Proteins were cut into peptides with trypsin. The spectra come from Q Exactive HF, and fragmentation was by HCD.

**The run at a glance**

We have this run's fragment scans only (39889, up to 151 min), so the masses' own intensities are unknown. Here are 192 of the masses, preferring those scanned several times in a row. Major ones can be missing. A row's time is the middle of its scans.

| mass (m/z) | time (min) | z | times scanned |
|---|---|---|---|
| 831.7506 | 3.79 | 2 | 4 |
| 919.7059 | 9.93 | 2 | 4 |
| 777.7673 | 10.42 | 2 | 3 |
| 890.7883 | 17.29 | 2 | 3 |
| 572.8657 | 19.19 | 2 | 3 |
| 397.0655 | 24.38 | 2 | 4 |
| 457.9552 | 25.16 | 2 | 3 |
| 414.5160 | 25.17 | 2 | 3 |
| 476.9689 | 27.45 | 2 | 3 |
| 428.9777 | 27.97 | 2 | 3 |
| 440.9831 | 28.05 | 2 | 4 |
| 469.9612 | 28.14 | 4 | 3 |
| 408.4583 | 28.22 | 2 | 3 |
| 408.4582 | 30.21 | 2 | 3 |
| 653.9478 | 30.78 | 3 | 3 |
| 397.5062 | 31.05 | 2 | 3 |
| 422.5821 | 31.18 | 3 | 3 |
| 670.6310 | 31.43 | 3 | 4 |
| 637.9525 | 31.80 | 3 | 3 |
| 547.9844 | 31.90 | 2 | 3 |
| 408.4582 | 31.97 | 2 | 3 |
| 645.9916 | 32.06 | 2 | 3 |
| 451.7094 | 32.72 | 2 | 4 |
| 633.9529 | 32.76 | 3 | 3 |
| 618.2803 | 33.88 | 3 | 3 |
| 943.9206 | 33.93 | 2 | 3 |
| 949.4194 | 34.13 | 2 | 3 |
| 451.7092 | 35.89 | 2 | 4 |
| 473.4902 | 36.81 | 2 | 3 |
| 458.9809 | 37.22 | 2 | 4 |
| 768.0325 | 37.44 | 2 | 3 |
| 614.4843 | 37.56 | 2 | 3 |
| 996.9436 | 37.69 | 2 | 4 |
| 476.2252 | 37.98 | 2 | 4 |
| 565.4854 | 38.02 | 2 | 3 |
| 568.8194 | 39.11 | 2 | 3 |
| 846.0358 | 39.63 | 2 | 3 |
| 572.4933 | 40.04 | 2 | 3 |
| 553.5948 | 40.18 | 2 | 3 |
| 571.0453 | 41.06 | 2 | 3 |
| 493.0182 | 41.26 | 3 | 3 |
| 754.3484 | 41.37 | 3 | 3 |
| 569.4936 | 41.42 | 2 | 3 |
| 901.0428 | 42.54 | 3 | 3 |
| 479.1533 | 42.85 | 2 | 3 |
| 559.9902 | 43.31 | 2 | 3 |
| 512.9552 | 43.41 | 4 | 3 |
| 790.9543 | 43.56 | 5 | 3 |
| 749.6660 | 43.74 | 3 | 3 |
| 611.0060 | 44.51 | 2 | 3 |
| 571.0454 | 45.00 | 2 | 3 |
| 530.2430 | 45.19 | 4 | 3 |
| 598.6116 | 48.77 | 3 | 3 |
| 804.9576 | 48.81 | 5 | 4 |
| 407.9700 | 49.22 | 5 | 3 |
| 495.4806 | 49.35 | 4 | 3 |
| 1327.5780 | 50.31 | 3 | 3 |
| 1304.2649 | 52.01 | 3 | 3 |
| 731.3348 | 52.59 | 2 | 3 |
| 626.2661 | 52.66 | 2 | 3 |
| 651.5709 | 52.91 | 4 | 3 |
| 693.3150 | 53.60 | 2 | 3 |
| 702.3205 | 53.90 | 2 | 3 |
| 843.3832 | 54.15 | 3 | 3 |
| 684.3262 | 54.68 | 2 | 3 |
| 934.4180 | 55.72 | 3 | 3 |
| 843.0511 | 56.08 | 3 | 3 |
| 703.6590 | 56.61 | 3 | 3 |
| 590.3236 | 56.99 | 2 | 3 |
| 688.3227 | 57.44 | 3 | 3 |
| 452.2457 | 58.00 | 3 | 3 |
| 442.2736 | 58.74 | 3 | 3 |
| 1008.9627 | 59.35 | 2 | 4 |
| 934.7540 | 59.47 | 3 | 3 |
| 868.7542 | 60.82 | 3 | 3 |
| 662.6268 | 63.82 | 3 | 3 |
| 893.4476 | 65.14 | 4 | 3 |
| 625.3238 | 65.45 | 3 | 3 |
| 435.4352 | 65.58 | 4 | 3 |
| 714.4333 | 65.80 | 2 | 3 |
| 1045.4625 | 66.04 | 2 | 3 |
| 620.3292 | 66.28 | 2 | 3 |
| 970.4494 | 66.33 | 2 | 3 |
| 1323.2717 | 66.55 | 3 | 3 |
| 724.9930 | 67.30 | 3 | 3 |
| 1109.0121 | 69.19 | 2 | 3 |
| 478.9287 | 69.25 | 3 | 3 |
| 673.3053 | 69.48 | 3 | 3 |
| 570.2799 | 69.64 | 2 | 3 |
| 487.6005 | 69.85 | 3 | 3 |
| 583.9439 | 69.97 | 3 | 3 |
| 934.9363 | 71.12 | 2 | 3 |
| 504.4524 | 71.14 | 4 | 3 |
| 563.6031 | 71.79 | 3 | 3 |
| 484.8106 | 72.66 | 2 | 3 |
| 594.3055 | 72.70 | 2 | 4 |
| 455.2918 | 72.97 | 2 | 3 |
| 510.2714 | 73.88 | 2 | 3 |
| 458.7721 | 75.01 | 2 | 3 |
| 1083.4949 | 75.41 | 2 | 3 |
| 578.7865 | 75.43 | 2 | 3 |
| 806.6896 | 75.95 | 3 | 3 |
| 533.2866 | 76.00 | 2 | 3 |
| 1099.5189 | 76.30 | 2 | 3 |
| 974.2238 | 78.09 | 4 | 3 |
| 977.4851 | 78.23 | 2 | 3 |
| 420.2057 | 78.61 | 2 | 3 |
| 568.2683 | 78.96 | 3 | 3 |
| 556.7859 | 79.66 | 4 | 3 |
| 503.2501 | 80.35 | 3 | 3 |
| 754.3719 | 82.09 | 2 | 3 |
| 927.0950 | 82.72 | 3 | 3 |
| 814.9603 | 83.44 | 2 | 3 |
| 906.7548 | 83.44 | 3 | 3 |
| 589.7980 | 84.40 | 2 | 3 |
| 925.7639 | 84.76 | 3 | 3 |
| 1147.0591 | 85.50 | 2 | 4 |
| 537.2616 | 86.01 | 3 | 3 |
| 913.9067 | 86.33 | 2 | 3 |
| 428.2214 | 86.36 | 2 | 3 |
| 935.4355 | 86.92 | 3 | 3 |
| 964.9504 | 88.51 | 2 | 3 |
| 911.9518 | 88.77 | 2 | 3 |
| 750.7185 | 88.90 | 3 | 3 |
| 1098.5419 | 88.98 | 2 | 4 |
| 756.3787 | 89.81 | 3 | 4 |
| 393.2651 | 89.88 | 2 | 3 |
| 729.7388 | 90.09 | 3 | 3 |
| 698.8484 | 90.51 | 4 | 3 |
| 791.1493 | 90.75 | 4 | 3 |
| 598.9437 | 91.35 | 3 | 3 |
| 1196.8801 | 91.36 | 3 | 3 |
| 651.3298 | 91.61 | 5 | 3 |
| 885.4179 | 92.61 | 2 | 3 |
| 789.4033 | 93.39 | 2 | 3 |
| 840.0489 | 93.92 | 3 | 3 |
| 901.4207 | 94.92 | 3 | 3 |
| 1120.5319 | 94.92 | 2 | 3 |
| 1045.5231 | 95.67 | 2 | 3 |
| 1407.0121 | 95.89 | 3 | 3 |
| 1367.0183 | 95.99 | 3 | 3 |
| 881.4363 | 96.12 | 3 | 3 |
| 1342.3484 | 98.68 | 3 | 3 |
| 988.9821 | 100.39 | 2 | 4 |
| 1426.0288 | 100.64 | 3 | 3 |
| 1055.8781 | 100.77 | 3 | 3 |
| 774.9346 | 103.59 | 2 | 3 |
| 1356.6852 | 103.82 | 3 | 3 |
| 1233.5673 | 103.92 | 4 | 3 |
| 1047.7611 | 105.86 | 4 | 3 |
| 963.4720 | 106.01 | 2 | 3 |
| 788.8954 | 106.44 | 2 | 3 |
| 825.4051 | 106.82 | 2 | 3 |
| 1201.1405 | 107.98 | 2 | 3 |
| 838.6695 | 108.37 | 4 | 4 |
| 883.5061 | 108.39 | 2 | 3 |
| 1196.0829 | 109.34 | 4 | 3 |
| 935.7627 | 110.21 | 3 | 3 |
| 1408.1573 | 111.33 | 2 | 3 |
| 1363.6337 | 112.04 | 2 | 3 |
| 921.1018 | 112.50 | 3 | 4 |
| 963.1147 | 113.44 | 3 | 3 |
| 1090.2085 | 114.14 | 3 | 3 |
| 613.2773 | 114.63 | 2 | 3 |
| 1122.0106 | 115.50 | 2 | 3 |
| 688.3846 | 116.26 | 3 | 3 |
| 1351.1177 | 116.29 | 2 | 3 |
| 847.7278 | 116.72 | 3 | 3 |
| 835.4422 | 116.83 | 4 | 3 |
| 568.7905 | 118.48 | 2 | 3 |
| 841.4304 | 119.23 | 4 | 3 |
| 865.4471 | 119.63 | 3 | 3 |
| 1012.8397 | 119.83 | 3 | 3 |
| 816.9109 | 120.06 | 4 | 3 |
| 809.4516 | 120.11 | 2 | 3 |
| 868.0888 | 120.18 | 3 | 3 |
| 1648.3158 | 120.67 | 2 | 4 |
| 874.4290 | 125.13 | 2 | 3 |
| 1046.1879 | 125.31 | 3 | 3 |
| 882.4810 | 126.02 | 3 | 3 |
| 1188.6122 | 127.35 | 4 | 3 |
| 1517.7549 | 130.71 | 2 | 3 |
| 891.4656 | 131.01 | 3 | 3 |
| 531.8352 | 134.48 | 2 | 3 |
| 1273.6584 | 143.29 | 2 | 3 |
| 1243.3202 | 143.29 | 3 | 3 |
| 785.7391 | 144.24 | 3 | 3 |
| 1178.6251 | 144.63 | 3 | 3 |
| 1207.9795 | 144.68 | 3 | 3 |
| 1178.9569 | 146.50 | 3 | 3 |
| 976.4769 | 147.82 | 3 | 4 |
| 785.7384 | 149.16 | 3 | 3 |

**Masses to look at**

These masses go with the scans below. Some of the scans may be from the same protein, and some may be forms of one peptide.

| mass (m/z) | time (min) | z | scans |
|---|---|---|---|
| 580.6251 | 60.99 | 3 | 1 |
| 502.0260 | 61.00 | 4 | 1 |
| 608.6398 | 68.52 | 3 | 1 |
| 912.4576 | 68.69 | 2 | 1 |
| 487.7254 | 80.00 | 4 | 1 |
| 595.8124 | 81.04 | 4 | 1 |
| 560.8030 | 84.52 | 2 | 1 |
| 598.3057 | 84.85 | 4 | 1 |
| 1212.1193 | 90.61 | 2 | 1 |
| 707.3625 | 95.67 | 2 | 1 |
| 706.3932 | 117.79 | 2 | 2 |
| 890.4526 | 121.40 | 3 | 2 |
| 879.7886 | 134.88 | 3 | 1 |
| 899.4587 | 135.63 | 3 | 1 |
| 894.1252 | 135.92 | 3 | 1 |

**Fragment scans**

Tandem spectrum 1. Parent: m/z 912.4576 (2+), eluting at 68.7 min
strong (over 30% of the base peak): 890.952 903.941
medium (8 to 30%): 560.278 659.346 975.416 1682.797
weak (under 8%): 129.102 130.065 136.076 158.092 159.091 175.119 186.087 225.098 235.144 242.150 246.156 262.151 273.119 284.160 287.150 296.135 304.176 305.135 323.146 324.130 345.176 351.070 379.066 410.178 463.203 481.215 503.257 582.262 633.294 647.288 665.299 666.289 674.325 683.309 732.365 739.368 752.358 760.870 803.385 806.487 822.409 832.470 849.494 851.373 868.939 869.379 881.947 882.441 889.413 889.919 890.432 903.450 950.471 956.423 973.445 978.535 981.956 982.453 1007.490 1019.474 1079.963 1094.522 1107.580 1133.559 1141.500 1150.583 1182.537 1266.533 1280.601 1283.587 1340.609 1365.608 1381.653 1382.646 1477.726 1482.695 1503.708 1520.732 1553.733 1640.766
ID: FRPGTDEGDYQVK[Carbamyl]LR
Confidence in the match: 0.40
Alternative assignments: other [0.60]
Peak labels:
- 903.941: prec-NH3^2+
- 975.416: b9
- 175.119: y1
- 287.150: b2-NH3
- 674.325: b6
- 136.076: immonium Y
- 304.176: b2
- 849.494: y6
- 1520.732: y13
- 1150.583: y9
- 760.870: y13^2+
- 683.309: b12^2+
- 903.450: prec-H2O^2+
- 1503.708: y13-NH3
- 158.092: y1-NH3
- 1365.608: b12
- 752.358: y13-NH3^2+
- 832.470: y6-NH3
- 1133.559: y9-NH3
- 1266.533: b11

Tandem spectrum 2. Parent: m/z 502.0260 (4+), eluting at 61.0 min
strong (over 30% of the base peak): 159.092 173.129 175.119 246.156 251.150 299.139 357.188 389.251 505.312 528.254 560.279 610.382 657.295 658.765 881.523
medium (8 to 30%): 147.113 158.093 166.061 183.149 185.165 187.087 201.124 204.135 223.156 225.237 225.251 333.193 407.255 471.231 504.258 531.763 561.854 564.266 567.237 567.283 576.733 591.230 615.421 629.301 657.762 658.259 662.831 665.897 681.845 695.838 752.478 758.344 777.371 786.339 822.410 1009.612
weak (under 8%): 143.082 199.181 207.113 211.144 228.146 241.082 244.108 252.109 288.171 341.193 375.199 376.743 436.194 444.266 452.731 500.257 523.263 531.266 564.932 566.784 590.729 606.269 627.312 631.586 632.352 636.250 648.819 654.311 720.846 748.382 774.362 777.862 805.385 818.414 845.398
ID: none found

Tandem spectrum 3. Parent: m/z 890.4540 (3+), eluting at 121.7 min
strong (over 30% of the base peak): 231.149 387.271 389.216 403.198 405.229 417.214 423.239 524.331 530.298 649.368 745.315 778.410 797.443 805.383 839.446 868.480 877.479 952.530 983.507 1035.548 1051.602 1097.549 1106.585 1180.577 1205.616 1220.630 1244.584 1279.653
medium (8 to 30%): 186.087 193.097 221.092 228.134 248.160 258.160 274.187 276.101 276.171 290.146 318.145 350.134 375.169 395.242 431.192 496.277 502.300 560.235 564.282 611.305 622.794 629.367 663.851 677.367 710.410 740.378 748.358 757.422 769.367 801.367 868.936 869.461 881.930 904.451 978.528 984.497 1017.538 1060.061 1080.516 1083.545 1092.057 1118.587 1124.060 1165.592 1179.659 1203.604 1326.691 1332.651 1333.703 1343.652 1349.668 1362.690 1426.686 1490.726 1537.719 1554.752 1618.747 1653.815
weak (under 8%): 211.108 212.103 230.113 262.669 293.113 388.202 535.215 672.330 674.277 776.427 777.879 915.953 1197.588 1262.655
ID: KFFPGYVLVQM[Oxidation]VM[Oxidation]NDASWHLVR
Confidence in the match: 0.99
Alternative assignments: none found
Peak labels:
- 1097.549: y9
- 868.480: y7
- 839.446: b7
- 423.239: b3
- 1244.584: y10
- 524.331: y4
- 952.530: b8
- 797.443: y6
- 1051.602: b9
- 530.298: internal-PGYVL
- 983.507: y8
- 405.229: b3-H2O
- 417.214: internal-PGYV
- 387.271: y3
- 1279.653: y11-CH4SO
- 318.145: internal-PGY
- 710.410: y5
- 1092.057: y19-CH4SO^2+
- 274.187: y2
- 1554.752: y13-CH4SO
- 740.378: b6
- 1179.659: b10
- 629.367: internal-PGYVLV
- 1426.686: y12-CH4SO
- 1343.652: y11
- 1124.060: y19^2+
- 258.160: b2-H2O
- 1326.691: b11
- 276.171: b2
- 1080.516: y9-NH3
- 1653.815: y14-CH4SO
- 1618.747: y13
- 395.242: a3
- 663.851: b11^2+
- 622.794: y10^2+
- 801.367: y13-NH3^2+
- 1165.592: y20-CH4SO^2+
- 375.169: internal-VQM[Oxidation]
- 262.669: y4^2+
- 672.330: y11^2+
- 915.953: y15^2+
- 1197.588: y20^2+

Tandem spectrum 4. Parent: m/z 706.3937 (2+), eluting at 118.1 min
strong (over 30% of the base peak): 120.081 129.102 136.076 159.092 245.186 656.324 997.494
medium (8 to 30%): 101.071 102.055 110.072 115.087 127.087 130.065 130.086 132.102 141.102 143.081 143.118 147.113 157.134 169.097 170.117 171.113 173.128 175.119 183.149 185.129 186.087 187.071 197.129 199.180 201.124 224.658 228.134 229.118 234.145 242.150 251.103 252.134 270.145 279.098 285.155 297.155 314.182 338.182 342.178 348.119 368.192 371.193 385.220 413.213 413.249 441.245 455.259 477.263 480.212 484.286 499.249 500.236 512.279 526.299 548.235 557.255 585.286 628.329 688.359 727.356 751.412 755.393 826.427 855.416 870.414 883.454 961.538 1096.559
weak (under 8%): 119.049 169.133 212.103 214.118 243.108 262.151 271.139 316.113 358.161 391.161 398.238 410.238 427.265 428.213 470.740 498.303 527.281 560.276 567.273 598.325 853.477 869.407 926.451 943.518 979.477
ID: AAVEEGVVAGGGVALI
Confidence in the match: 0.99
Alternative assignments: none found
Peak labels:
- 997.494: b12
- 245.186: y2
- 656.324: b7
- 755.393: b8
- 557.255: b6
- 242.150: b3
- 826.427: b9
- 228.134: internal-VAG
- 132.102: y1
- 143.081: b2
- 500.236: b5
- 115.087: a2
- 371.193: b4
- 1096.559: b13
- 102.055: immonium E
- 883.454: b10
- 628.329: a7
- 186.087: internal-AGG
- 285.155: internal-VAGG
- 214.118: internal-GGV
- 979.477: b12-H2O
- 271.139: internal-GGGV
- 316.113: internal-EEG
- 243.108: internal-AGGG
- 358.161: internal-VEE

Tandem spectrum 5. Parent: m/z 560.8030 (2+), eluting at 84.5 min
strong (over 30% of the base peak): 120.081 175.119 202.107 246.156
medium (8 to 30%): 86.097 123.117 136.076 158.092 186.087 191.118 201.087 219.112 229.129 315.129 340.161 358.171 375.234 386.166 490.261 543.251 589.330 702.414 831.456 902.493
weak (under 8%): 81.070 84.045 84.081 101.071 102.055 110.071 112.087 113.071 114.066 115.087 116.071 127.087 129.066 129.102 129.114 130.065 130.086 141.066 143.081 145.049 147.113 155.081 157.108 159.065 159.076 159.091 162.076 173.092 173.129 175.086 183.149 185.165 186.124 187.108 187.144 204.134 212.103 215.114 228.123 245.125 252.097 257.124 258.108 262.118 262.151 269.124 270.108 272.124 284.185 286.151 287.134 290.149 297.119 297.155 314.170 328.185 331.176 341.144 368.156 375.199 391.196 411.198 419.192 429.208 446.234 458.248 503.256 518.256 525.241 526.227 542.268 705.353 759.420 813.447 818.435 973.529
ID: FAAEIVDISR
Confidence in the match: 0.99
Alternative assignments: none found
Peak labels:
- 175.119: y1
- 120.081: immonium F
- 219.112: b2
- 191.118: a2
- 902.493: y8
- 86.097: immonium L/I
- 589.330: y5
- 702.414: y6
- 158.092: y1-NH3
- 375.234: y3
- 831.456: y7
- 490.261: y4
- 290.149: b3
- 272.124: internal-AAE
- 112.087: immonium R-NH3
- 973.529: y9
- 102.055: immonium E
- 419.192: b4
- 157.108: y1-H2O
- 84.045: immonium E-H2O
- 314.170: internal-AEI
- 262.151: y2
- 129.114: immonium R
- 391.196: a4
- 245.125: y2-NH3
- 813.447: y7-H2O
- 328.185: internal-IVD

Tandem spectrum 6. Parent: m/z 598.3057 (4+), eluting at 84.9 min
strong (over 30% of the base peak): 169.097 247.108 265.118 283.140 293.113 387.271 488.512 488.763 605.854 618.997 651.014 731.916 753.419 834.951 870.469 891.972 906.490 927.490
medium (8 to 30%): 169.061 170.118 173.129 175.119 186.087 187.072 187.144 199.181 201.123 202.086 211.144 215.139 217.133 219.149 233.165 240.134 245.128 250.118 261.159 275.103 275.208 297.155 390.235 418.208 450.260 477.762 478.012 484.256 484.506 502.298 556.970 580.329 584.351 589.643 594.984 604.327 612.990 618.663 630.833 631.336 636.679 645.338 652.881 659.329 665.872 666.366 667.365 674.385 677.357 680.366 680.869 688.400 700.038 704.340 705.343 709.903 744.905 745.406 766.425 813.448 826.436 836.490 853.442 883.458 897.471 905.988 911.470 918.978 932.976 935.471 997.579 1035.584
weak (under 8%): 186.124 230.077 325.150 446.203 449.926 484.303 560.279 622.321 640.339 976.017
ID: no peptide assigned

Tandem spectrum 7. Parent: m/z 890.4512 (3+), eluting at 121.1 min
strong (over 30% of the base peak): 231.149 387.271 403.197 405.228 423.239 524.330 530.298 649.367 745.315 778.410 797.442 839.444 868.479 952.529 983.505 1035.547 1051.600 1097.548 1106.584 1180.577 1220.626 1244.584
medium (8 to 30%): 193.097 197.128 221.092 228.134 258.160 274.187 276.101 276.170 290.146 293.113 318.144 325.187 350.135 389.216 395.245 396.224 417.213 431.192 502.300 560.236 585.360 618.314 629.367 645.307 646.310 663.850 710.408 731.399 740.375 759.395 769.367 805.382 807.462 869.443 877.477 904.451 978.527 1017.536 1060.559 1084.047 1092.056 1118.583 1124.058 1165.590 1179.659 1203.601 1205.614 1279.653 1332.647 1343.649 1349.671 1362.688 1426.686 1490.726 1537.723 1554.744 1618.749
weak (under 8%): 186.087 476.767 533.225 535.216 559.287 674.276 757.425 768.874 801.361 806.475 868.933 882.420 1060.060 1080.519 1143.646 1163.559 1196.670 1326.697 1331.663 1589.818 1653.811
The same precursor as scan 3. Shared peaks include that scan's y6, y7, y8, y9, y10, y11, y13 and y19^2+.
ID: KFFPGYVLVQM[Oxidation]VM[Oxidation]NDASWHLVR
Confidence in the match: 0.99
Alternative assignments: none found
Peak labels:
- 1097.548: y9
- 868.479: y7
- 1244.584: y10
- 423.239: b3
- 524.330: y4
- 952.529: b8
- 1051.600: b9
- 839.444: b7
- 797.442: y6
- 530.298: internal-PGYVL
- 405.228: b3-H2O
- 983.505: y8
- 387.271: y3
- 417.213: internal-PGYV
- 1092.056: y19-CH4SO^2+
- 1279.653: y11-CH4SO
- 318.144: internal-PGY
- 274.187: y2
- 710.408: y5
- 1343.649: y11
- 1179.659: b10
- 740.375: b6
- 1554.744: y13-CH4SO
- 1426.686: y12-CH4SO
- 629.367: internal-PGYVLV
- 1124.058: y19^2+
- 276.170: b2
- 1618.749: y13
- 663.850: b11^2+
- 395.245: a3
- 258.160: b2-H2O
- 801.361: y13-NH3^2+
- 1326.697: b11
- 1653.811: y14-CH4SO
- 1080.519: y9-NH3
- 476.767: b8^2+

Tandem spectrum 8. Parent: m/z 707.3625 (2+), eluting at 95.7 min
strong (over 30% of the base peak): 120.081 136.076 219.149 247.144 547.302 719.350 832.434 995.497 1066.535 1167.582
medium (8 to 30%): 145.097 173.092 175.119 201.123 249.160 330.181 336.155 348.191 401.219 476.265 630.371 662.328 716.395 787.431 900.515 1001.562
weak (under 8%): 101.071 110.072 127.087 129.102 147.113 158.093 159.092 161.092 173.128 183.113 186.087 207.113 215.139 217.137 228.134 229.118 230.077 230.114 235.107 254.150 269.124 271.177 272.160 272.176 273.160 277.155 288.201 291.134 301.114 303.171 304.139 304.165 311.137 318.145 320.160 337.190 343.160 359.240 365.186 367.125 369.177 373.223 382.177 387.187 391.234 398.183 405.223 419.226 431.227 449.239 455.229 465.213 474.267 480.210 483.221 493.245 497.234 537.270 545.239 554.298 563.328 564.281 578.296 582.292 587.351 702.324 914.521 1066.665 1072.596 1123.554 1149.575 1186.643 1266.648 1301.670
ID: no reliable match

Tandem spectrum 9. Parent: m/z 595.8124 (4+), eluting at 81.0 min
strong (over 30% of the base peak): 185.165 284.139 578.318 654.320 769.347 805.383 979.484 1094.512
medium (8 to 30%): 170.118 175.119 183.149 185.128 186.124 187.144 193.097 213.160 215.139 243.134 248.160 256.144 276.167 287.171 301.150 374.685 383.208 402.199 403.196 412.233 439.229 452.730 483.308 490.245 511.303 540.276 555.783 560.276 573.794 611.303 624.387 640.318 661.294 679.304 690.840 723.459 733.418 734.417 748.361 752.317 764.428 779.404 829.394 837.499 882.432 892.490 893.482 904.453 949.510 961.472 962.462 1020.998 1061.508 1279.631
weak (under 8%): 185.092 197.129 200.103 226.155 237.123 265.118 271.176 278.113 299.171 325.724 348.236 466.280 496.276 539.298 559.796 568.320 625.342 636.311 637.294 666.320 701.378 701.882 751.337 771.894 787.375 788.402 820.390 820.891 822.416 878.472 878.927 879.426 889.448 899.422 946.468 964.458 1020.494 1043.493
ID: LVKPWVGGYTGKDPMDNIYVK
Confidence in the match: 0.99
Alternative assignments: none found
Peak labels:
- 979.484: y8
- 185.165: a2
- 1094.512: y9
- 829.394: y15^2+
- 402.199: internal-TGKD
- 213.160: b2
- 690.840: y12^2+
- 383.208: internal-PWV
- 511.303: internal-VKPW
- 624.387: b5
- 882.432: y7
- 490.245: y8^2+
- 837.499: b8
- 412.233: internal-KPW
- 962.462: y8-NH3
- 961.472: y8-H2O
- 640.318: y11^2+
- 1020.998: y18^2+ iso1
- 287.171: internal-TGK
- 723.459: b6
- 301.150: internal-GKD
- 1279.631: y11
- 701.882: b13^2+ iso1
- 879.426: y16^2+ iso1
- 820.891: y15-NH3^2+
- 1020.494: y18^2+
- 701.378: b13^2+
- 878.927: y16^2+
- 820.390: y15-H2O^2+
- 278.113: internal-GGY

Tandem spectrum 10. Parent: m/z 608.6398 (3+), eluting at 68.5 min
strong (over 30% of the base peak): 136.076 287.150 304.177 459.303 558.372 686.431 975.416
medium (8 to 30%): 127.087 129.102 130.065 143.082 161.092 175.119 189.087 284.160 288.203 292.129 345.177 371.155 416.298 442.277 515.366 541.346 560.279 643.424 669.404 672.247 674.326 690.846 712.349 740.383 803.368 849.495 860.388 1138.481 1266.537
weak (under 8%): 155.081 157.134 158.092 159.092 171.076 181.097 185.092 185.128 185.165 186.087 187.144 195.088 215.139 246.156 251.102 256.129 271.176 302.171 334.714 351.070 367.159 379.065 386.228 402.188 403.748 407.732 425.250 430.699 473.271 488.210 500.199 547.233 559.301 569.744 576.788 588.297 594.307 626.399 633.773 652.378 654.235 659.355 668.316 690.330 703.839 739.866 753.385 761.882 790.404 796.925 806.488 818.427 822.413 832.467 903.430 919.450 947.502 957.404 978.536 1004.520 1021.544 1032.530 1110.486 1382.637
ID: FRPGTDEGDYQVK[Carbamyl]LR
Confidence in the match: 0.90
Alternative assignments: none found
Peak labels:
- 975.416: b9
- 136.076: immonium Y
- 558.372: y4
- 686.431: y5
- 287.150: b2-NH3
- 459.303: y3
- 304.177: b2
- 674.326: b6
- 175.119: y1
- 669.404: y5-NH3
- 288.203: y2
- 541.346: y4-NH3
- 1138.481: b10
- 803.368: b7
- 712.349: y12^2+
- 860.388: b8
- 442.277: y3-NH3
- 849.495: y6
- 127.087: internal-PG-CO
- 371.155: internal-PGTD
- 1266.537: b11
- 292.129: internal-YQ
- 832.467: y6-NH3
- 957.404: b9-H2O
- 271.176: y2-NH3
- 569.744: b10^2+
- 488.210: b9^2+
- 256.129: internal-PGT
- 559.301: b5
- 402.188: b7^2+
- 633.773: b11^2+
- 500.199: internal-PGTDE
- 1021.544: y8
- 430.699: b8^2+
- 1110.486: a10
- 158.092: y1-NH3
- 155.081: internal-PG
- 947.502: y7-NH3
- 425.250: y6^2+
- 1004.520: y8-NH3

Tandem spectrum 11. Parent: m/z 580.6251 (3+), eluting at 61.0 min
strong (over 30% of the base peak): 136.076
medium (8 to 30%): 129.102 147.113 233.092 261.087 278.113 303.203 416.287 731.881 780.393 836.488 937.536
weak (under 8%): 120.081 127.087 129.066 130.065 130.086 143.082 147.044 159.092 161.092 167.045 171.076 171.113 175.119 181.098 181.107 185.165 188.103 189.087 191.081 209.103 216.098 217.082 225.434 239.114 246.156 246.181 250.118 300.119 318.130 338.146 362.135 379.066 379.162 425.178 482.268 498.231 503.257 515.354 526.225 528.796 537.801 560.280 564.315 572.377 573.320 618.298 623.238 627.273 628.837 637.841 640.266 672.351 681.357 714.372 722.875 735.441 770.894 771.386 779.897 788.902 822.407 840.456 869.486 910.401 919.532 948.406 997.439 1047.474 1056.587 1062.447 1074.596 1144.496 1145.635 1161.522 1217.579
ID: YNTSEAHTTYGVIGVK
Confidence in the match: 0.99
Alternative assignments: none found
Peak labels:
- 136.076: immonium Y
- 937.536: y9
- 303.203: y3
- 147.113: y1
- 278.113: b2
- 129.102: y1-H2O
- 780.393: y15-NH3^2+
- 731.881: y14^2+
- 836.488: y8
- 261.087: b2-NH3
- 416.287: y4
- 130.086: y1-NH3
- 537.801: y10^2+
- 572.377: y6
- 735.441: y7
- 1074.596: y10
- 788.902: y15^2+
- 681.357: y13^2+
- 528.796: y10-H2O^2+
- 722.875: y14-H2O^2+
- 779.897: y15-H2O^2+
- 246.181: y2
- 564.315: y11-H2O^2+
- 250.118: a2
- 209.103: internal-AH
- 216.098: internal-NT
- 628.837: y12-H2O^2+
- 573.320: y11^2+
- 672.351: y13-H2O^2+
- 189.087: internal-TS
- 1145.635: y11
- 171.076: internal-TS-H2O
- 300.119: internal-TSE-H2O
- 637.841: y12^2+
- 188.103: internal-NT-CO
- 239.114: internal-HT
- 181.107: internal-AH-CO
- 171.113: internal-IG
- 161.092: internal-TS-CO
- 318.130: internal-TSE
- 217.082: internal-SE
- 919.532: y9-H2O
- 362.135: b3-NH3
- 425.178: internal-SEAH
- 379.162: b3
- 338.146: internal-EAH
- 1056.587: y10-H2O
- 515.354: y5

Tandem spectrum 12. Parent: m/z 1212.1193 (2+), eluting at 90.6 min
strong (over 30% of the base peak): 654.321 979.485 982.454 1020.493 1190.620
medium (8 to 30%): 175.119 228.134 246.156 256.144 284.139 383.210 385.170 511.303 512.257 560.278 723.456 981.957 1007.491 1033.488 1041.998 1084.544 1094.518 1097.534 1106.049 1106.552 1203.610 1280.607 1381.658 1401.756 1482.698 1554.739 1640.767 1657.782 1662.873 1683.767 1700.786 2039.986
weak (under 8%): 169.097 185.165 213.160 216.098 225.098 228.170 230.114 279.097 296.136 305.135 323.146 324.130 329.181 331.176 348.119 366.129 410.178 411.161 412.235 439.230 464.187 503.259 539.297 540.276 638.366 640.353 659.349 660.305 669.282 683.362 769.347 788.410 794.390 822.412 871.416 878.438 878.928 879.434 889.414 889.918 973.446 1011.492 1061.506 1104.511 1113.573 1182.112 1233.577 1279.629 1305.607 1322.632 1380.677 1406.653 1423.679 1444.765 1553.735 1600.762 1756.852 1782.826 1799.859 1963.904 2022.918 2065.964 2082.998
ID: LVK[Carbamyl]PWVGGYTGKDPMDNIYVK
Confidence in the match: 0.35
Alternative assignments: other [0.65]
Peak labels:
- 979.485: y8
- 1020.493: y18^2+
- 1094.518: y9
- 1657.782: y15
- 1106.552: y19^2+ iso1
- 2039.986: y18
- 1640.767: y15-NH3
- 1097.534: y19-NH3^2+
- 1106.049: y19^2+
- 1203.610: prec-NH3^2+
- 1380.677: y12
- 1279.629: y11
- 185.165: a2
- 1756.852: y16
- 1444.765: b13
- 879.434: y16^2+ iso1
- 1600.762: y14
- 878.928: y16^2+
- 228.170: y2-H2O
- 1011.492: y18-H2O^2+
- 213.160: b2

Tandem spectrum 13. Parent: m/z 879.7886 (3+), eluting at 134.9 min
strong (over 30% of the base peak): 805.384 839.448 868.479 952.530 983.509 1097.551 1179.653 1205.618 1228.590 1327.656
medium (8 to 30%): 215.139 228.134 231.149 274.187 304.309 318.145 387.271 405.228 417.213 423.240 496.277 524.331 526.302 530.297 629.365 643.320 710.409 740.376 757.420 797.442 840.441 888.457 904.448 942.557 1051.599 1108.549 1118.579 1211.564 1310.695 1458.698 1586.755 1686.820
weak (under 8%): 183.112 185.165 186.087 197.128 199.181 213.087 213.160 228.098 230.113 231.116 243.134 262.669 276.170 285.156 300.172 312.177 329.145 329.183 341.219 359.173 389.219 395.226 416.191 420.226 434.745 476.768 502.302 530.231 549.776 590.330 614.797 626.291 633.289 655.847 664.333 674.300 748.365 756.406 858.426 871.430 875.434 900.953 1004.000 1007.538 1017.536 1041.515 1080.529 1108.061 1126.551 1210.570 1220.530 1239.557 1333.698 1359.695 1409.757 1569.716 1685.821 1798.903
Relative to scan 7, the neutral mass is about 31.99 Da lighter. Shared peaks include that scan's y2, y3, y4, y5, y6, y7, y8 and y9. Moved by the same mass, divided by the ion's charge: that scan's y13 to 1586.755, y19^2+ to 1108.061.
ID: KFFPGYVLVQMVMNDASWHLVR
Confidence in the match: 0.99
Alternative assignments: none found
Peak labels:
- 1228.590: y10
- 1097.551: y9
- 952.530: b8
- 868.479: y7
- 1327.656: y11
- 839.448: b7
- 983.509: y8
- 1179.653: b10
- 1458.698: y12
- 228.134: internal-VQ
- 797.442: y6
- 423.240: b3
- 1586.755: y13
- 1051.599: b9
- 524.331: y4
- 1310.695: b11
- 417.213: internal-PGYV
- 710.409: y5
- 405.228: b3-H2O
- 530.297: internal-PGYVL
- 740.376: b6
- 387.271: y3
- 629.365: internal-PGYVLV
- 274.187: y2
- 318.145: internal-PGY
- 1686.820: y14 iso1
- 1211.564: y10-NH3
- 526.302: b9^2+
- 476.768: b8^2+
- 1685.821: y14
- 590.330: b10^2+
- 420.226: b7^2+
- 1080.529: y9-NH3
- 1409.757: b12
- 1569.716: y13-NH3
- 1108.061: y19^2+
- 614.797: y10^2+
- 231.116: internal-MV
- 359.173: internal-VQM
- 276.170: b2
- 1798.903: y15
- 434.745: y7^2+
- 341.219: internal-LVQ
- 213.160: internal-VL
- 655.847: b11^2+
- 1210.570: y10-H2O
- 262.669: y4^2+
- 185.165: internal-VL-CO
- 664.333: y11^2+

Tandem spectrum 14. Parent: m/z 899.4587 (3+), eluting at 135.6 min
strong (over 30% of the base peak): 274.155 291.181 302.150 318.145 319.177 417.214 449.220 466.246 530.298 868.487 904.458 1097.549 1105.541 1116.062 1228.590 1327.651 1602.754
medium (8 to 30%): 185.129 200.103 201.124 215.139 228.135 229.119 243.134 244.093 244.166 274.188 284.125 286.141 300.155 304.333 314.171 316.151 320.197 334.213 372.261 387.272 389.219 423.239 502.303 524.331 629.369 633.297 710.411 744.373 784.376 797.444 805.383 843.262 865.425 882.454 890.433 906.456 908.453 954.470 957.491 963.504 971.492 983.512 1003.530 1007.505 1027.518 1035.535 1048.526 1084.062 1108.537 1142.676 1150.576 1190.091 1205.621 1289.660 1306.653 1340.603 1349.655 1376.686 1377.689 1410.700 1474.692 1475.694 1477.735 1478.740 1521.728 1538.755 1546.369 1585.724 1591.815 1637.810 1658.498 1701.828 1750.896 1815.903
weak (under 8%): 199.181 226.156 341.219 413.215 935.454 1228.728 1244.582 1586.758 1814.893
Compared with scan 3, the neutral mass is about 27.01 Da heavier. The peaks in common include scan 3's y2, y3, y4, y5, y6, y7, y8 and y9.
ID: K[Carbamyl]FFPGYVLVQM[Oxidation]VMNDASWHLVR
Confidence in the match: 0.90
Alternative assignments: none found
Peak labels:
- 1228.590: y10
- 417.214: internal-PGYV
- 302.150: b2-NH3
- 449.220: b3-NH3
- 530.298: internal-PGYVL
- 1097.549: y9
- 1116.062: y19^2+
- 868.487: y7
- 1602.754: y13
- 319.177: b2
- 318.145: internal-PGY
- 1327.651: y11
- 291.181: a2
- 466.246: b3
- 524.331: y4
- 1084.062: y19-CH4SO^2+
- 1538.755: y13-CH4SO
- 797.444: y6
- 1410.700: y12-CH4SO
- 629.369: internal-PGYVLV
- 1475.694: y12 iso1
- 1474.692: y12
- 387.272: y3
- 983.512: y8
- 1701.828: y14
- 274.188: y2
- 710.411: y5
- 1815.903: y15 iso1
- 1585.724: y13-NH3
- 957.491: y16^2+
- 882.454: b7
- 744.373: y19^3+
- 865.425: b7-NH3
- 1814.893: y15
- 341.219: internal-LVQ

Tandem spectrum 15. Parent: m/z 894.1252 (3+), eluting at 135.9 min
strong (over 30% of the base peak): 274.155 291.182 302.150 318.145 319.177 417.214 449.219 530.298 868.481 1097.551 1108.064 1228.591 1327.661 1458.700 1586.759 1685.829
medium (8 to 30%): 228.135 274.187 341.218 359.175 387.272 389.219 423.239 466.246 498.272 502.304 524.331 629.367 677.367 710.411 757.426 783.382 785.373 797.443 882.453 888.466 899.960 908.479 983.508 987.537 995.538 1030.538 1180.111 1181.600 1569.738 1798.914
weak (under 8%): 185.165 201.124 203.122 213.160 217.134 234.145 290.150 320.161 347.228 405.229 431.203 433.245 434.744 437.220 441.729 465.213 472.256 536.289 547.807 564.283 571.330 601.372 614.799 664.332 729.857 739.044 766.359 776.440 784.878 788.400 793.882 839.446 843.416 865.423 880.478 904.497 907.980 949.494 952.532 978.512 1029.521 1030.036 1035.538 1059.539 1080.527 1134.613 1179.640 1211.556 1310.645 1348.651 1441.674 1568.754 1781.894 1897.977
Against scan 14, the neutral mass is about 16.00 Da lighter. Shared peaks include scan 14's y4, y5, y6, y7, y8, y9, y10 and y11. Shifted by that mass, divided by the ion's charge: that scan's y12 to 1458.700, y13 to 1586.759, y14 to 1685.829, y15 to 1798.914, y16^2+ to 949.494.
ID: K[Carbamyl]FFPGYVLVQMVMNDASWHLVR
Confidence in the match: 0.85
Alternative assignments: other [0.15]
Peak labels:
- 1228.591: y10
- 1586.759: y13
- 1327.661: y11
- 1458.700: y12
- 1097.551: y9
- 302.150: b2-NH3
- 449.219: b3-NH3
- 530.298: internal-PGYVL
- 417.214: internal-PGYV
- 868.481: y7
- 318.145: internal-PGY
- 1685.829: y14
- 319.177: b2
- 291.182: a2
- 1108.064: y19^2+
- 629.367: internal-PGYVLV
- 524.331: y4
- 797.443: y6
- 466.246: b3
- 1798.914: y15
- 1569.738: y13-NH3
- 983.508: y8
- 882.453: b7
- 387.272: y3
- 710.411: y5
- 274.187: y2
- 498.272: b8^2+
- 228.135: internal-VQ
- 1181.600: y20^2+
- 899.960: y15^2+
- 783.382: b6
- 995.538: b8
- 785.373: y13-NH3^2+
- 341.218: internal-LVQ
- 359.175: internal-VQM
- 843.416: y14^2+
- 441.729: b7^2+
- 739.044: y19^3+
- 1211.556: y10-NH3
- 213.160: internal-VL
- 614.799: y10^2+
- 949.494: y16^2+
- 793.882: y13^2+
- 547.807: b9^2+
- 1568.754: y13-H2O
- 865.423: b7-NH3
- 1059.539: y18^2+
- 320.161: internal-GYV
- 978.512: b8-NH3
- 1080.527: y9-NH3
- 434.744: y7^2+
- 784.878: y13-H2O^2+
- 185.165: internal-VL-CO
- 766.359: b6-NH3
- 1781.894: y15-NH3
- 1441.674: y12-NH3
- 1310.645: y11-NH3
- 1897.977: y16
- 465.213: internal-FPGY
- 664.332: y11^2+
- 472.256: internal-LVQM
- 729.857: y12^2+
- 433.245: internal-GYVL

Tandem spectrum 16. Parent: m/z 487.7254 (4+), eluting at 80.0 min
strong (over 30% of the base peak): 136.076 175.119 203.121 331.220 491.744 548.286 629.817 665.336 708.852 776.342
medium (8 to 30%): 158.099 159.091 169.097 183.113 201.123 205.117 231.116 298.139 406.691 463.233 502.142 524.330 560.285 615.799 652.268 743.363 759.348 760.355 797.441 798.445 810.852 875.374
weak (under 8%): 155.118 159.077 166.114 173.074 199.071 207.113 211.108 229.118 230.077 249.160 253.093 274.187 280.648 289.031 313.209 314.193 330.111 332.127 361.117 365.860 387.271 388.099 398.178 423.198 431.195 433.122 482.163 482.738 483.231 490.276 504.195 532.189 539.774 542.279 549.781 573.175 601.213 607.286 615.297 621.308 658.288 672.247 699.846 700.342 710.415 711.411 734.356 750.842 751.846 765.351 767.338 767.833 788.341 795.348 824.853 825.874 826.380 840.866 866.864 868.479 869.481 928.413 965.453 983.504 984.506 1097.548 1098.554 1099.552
ID: unassigned

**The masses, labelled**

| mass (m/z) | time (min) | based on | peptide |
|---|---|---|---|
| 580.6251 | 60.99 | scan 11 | YNTSEAHTTYGVIGVK |
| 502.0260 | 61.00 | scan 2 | unknown |
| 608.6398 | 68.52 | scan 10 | FRPGTDEGDYQVK[Carbamyl]LR |
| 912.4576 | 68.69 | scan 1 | FRPGTDEGDYQVK[Carbamyl]LR (only a guess) |
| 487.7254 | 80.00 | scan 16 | unknown |
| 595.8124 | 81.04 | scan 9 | LVKPWVGGYTGKDPMDNIYVK |
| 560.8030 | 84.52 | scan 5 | FAAEIVDISR |
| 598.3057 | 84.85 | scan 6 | unknown |
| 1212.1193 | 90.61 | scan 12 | LVK[Carbamyl]PWVGGYTGKDPMDNIYVK (only a guess) |
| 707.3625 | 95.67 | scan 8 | unknown |
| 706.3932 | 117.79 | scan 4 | AAVEEGVVAGGGVALI |
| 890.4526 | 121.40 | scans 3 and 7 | KFFPGYVLVQM[Oxidation]VM[Oxidation]NDASWHLVR |
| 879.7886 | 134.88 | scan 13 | KFFPGYVLVQMVMNDASWHLVR |
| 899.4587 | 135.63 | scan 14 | K[Carbamyl]FFPGYVLVQM[Oxidation]VMNDASWHLVR |
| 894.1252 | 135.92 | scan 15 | K[Carbamyl]FFPGYVLVQMVMNDASWHLVR |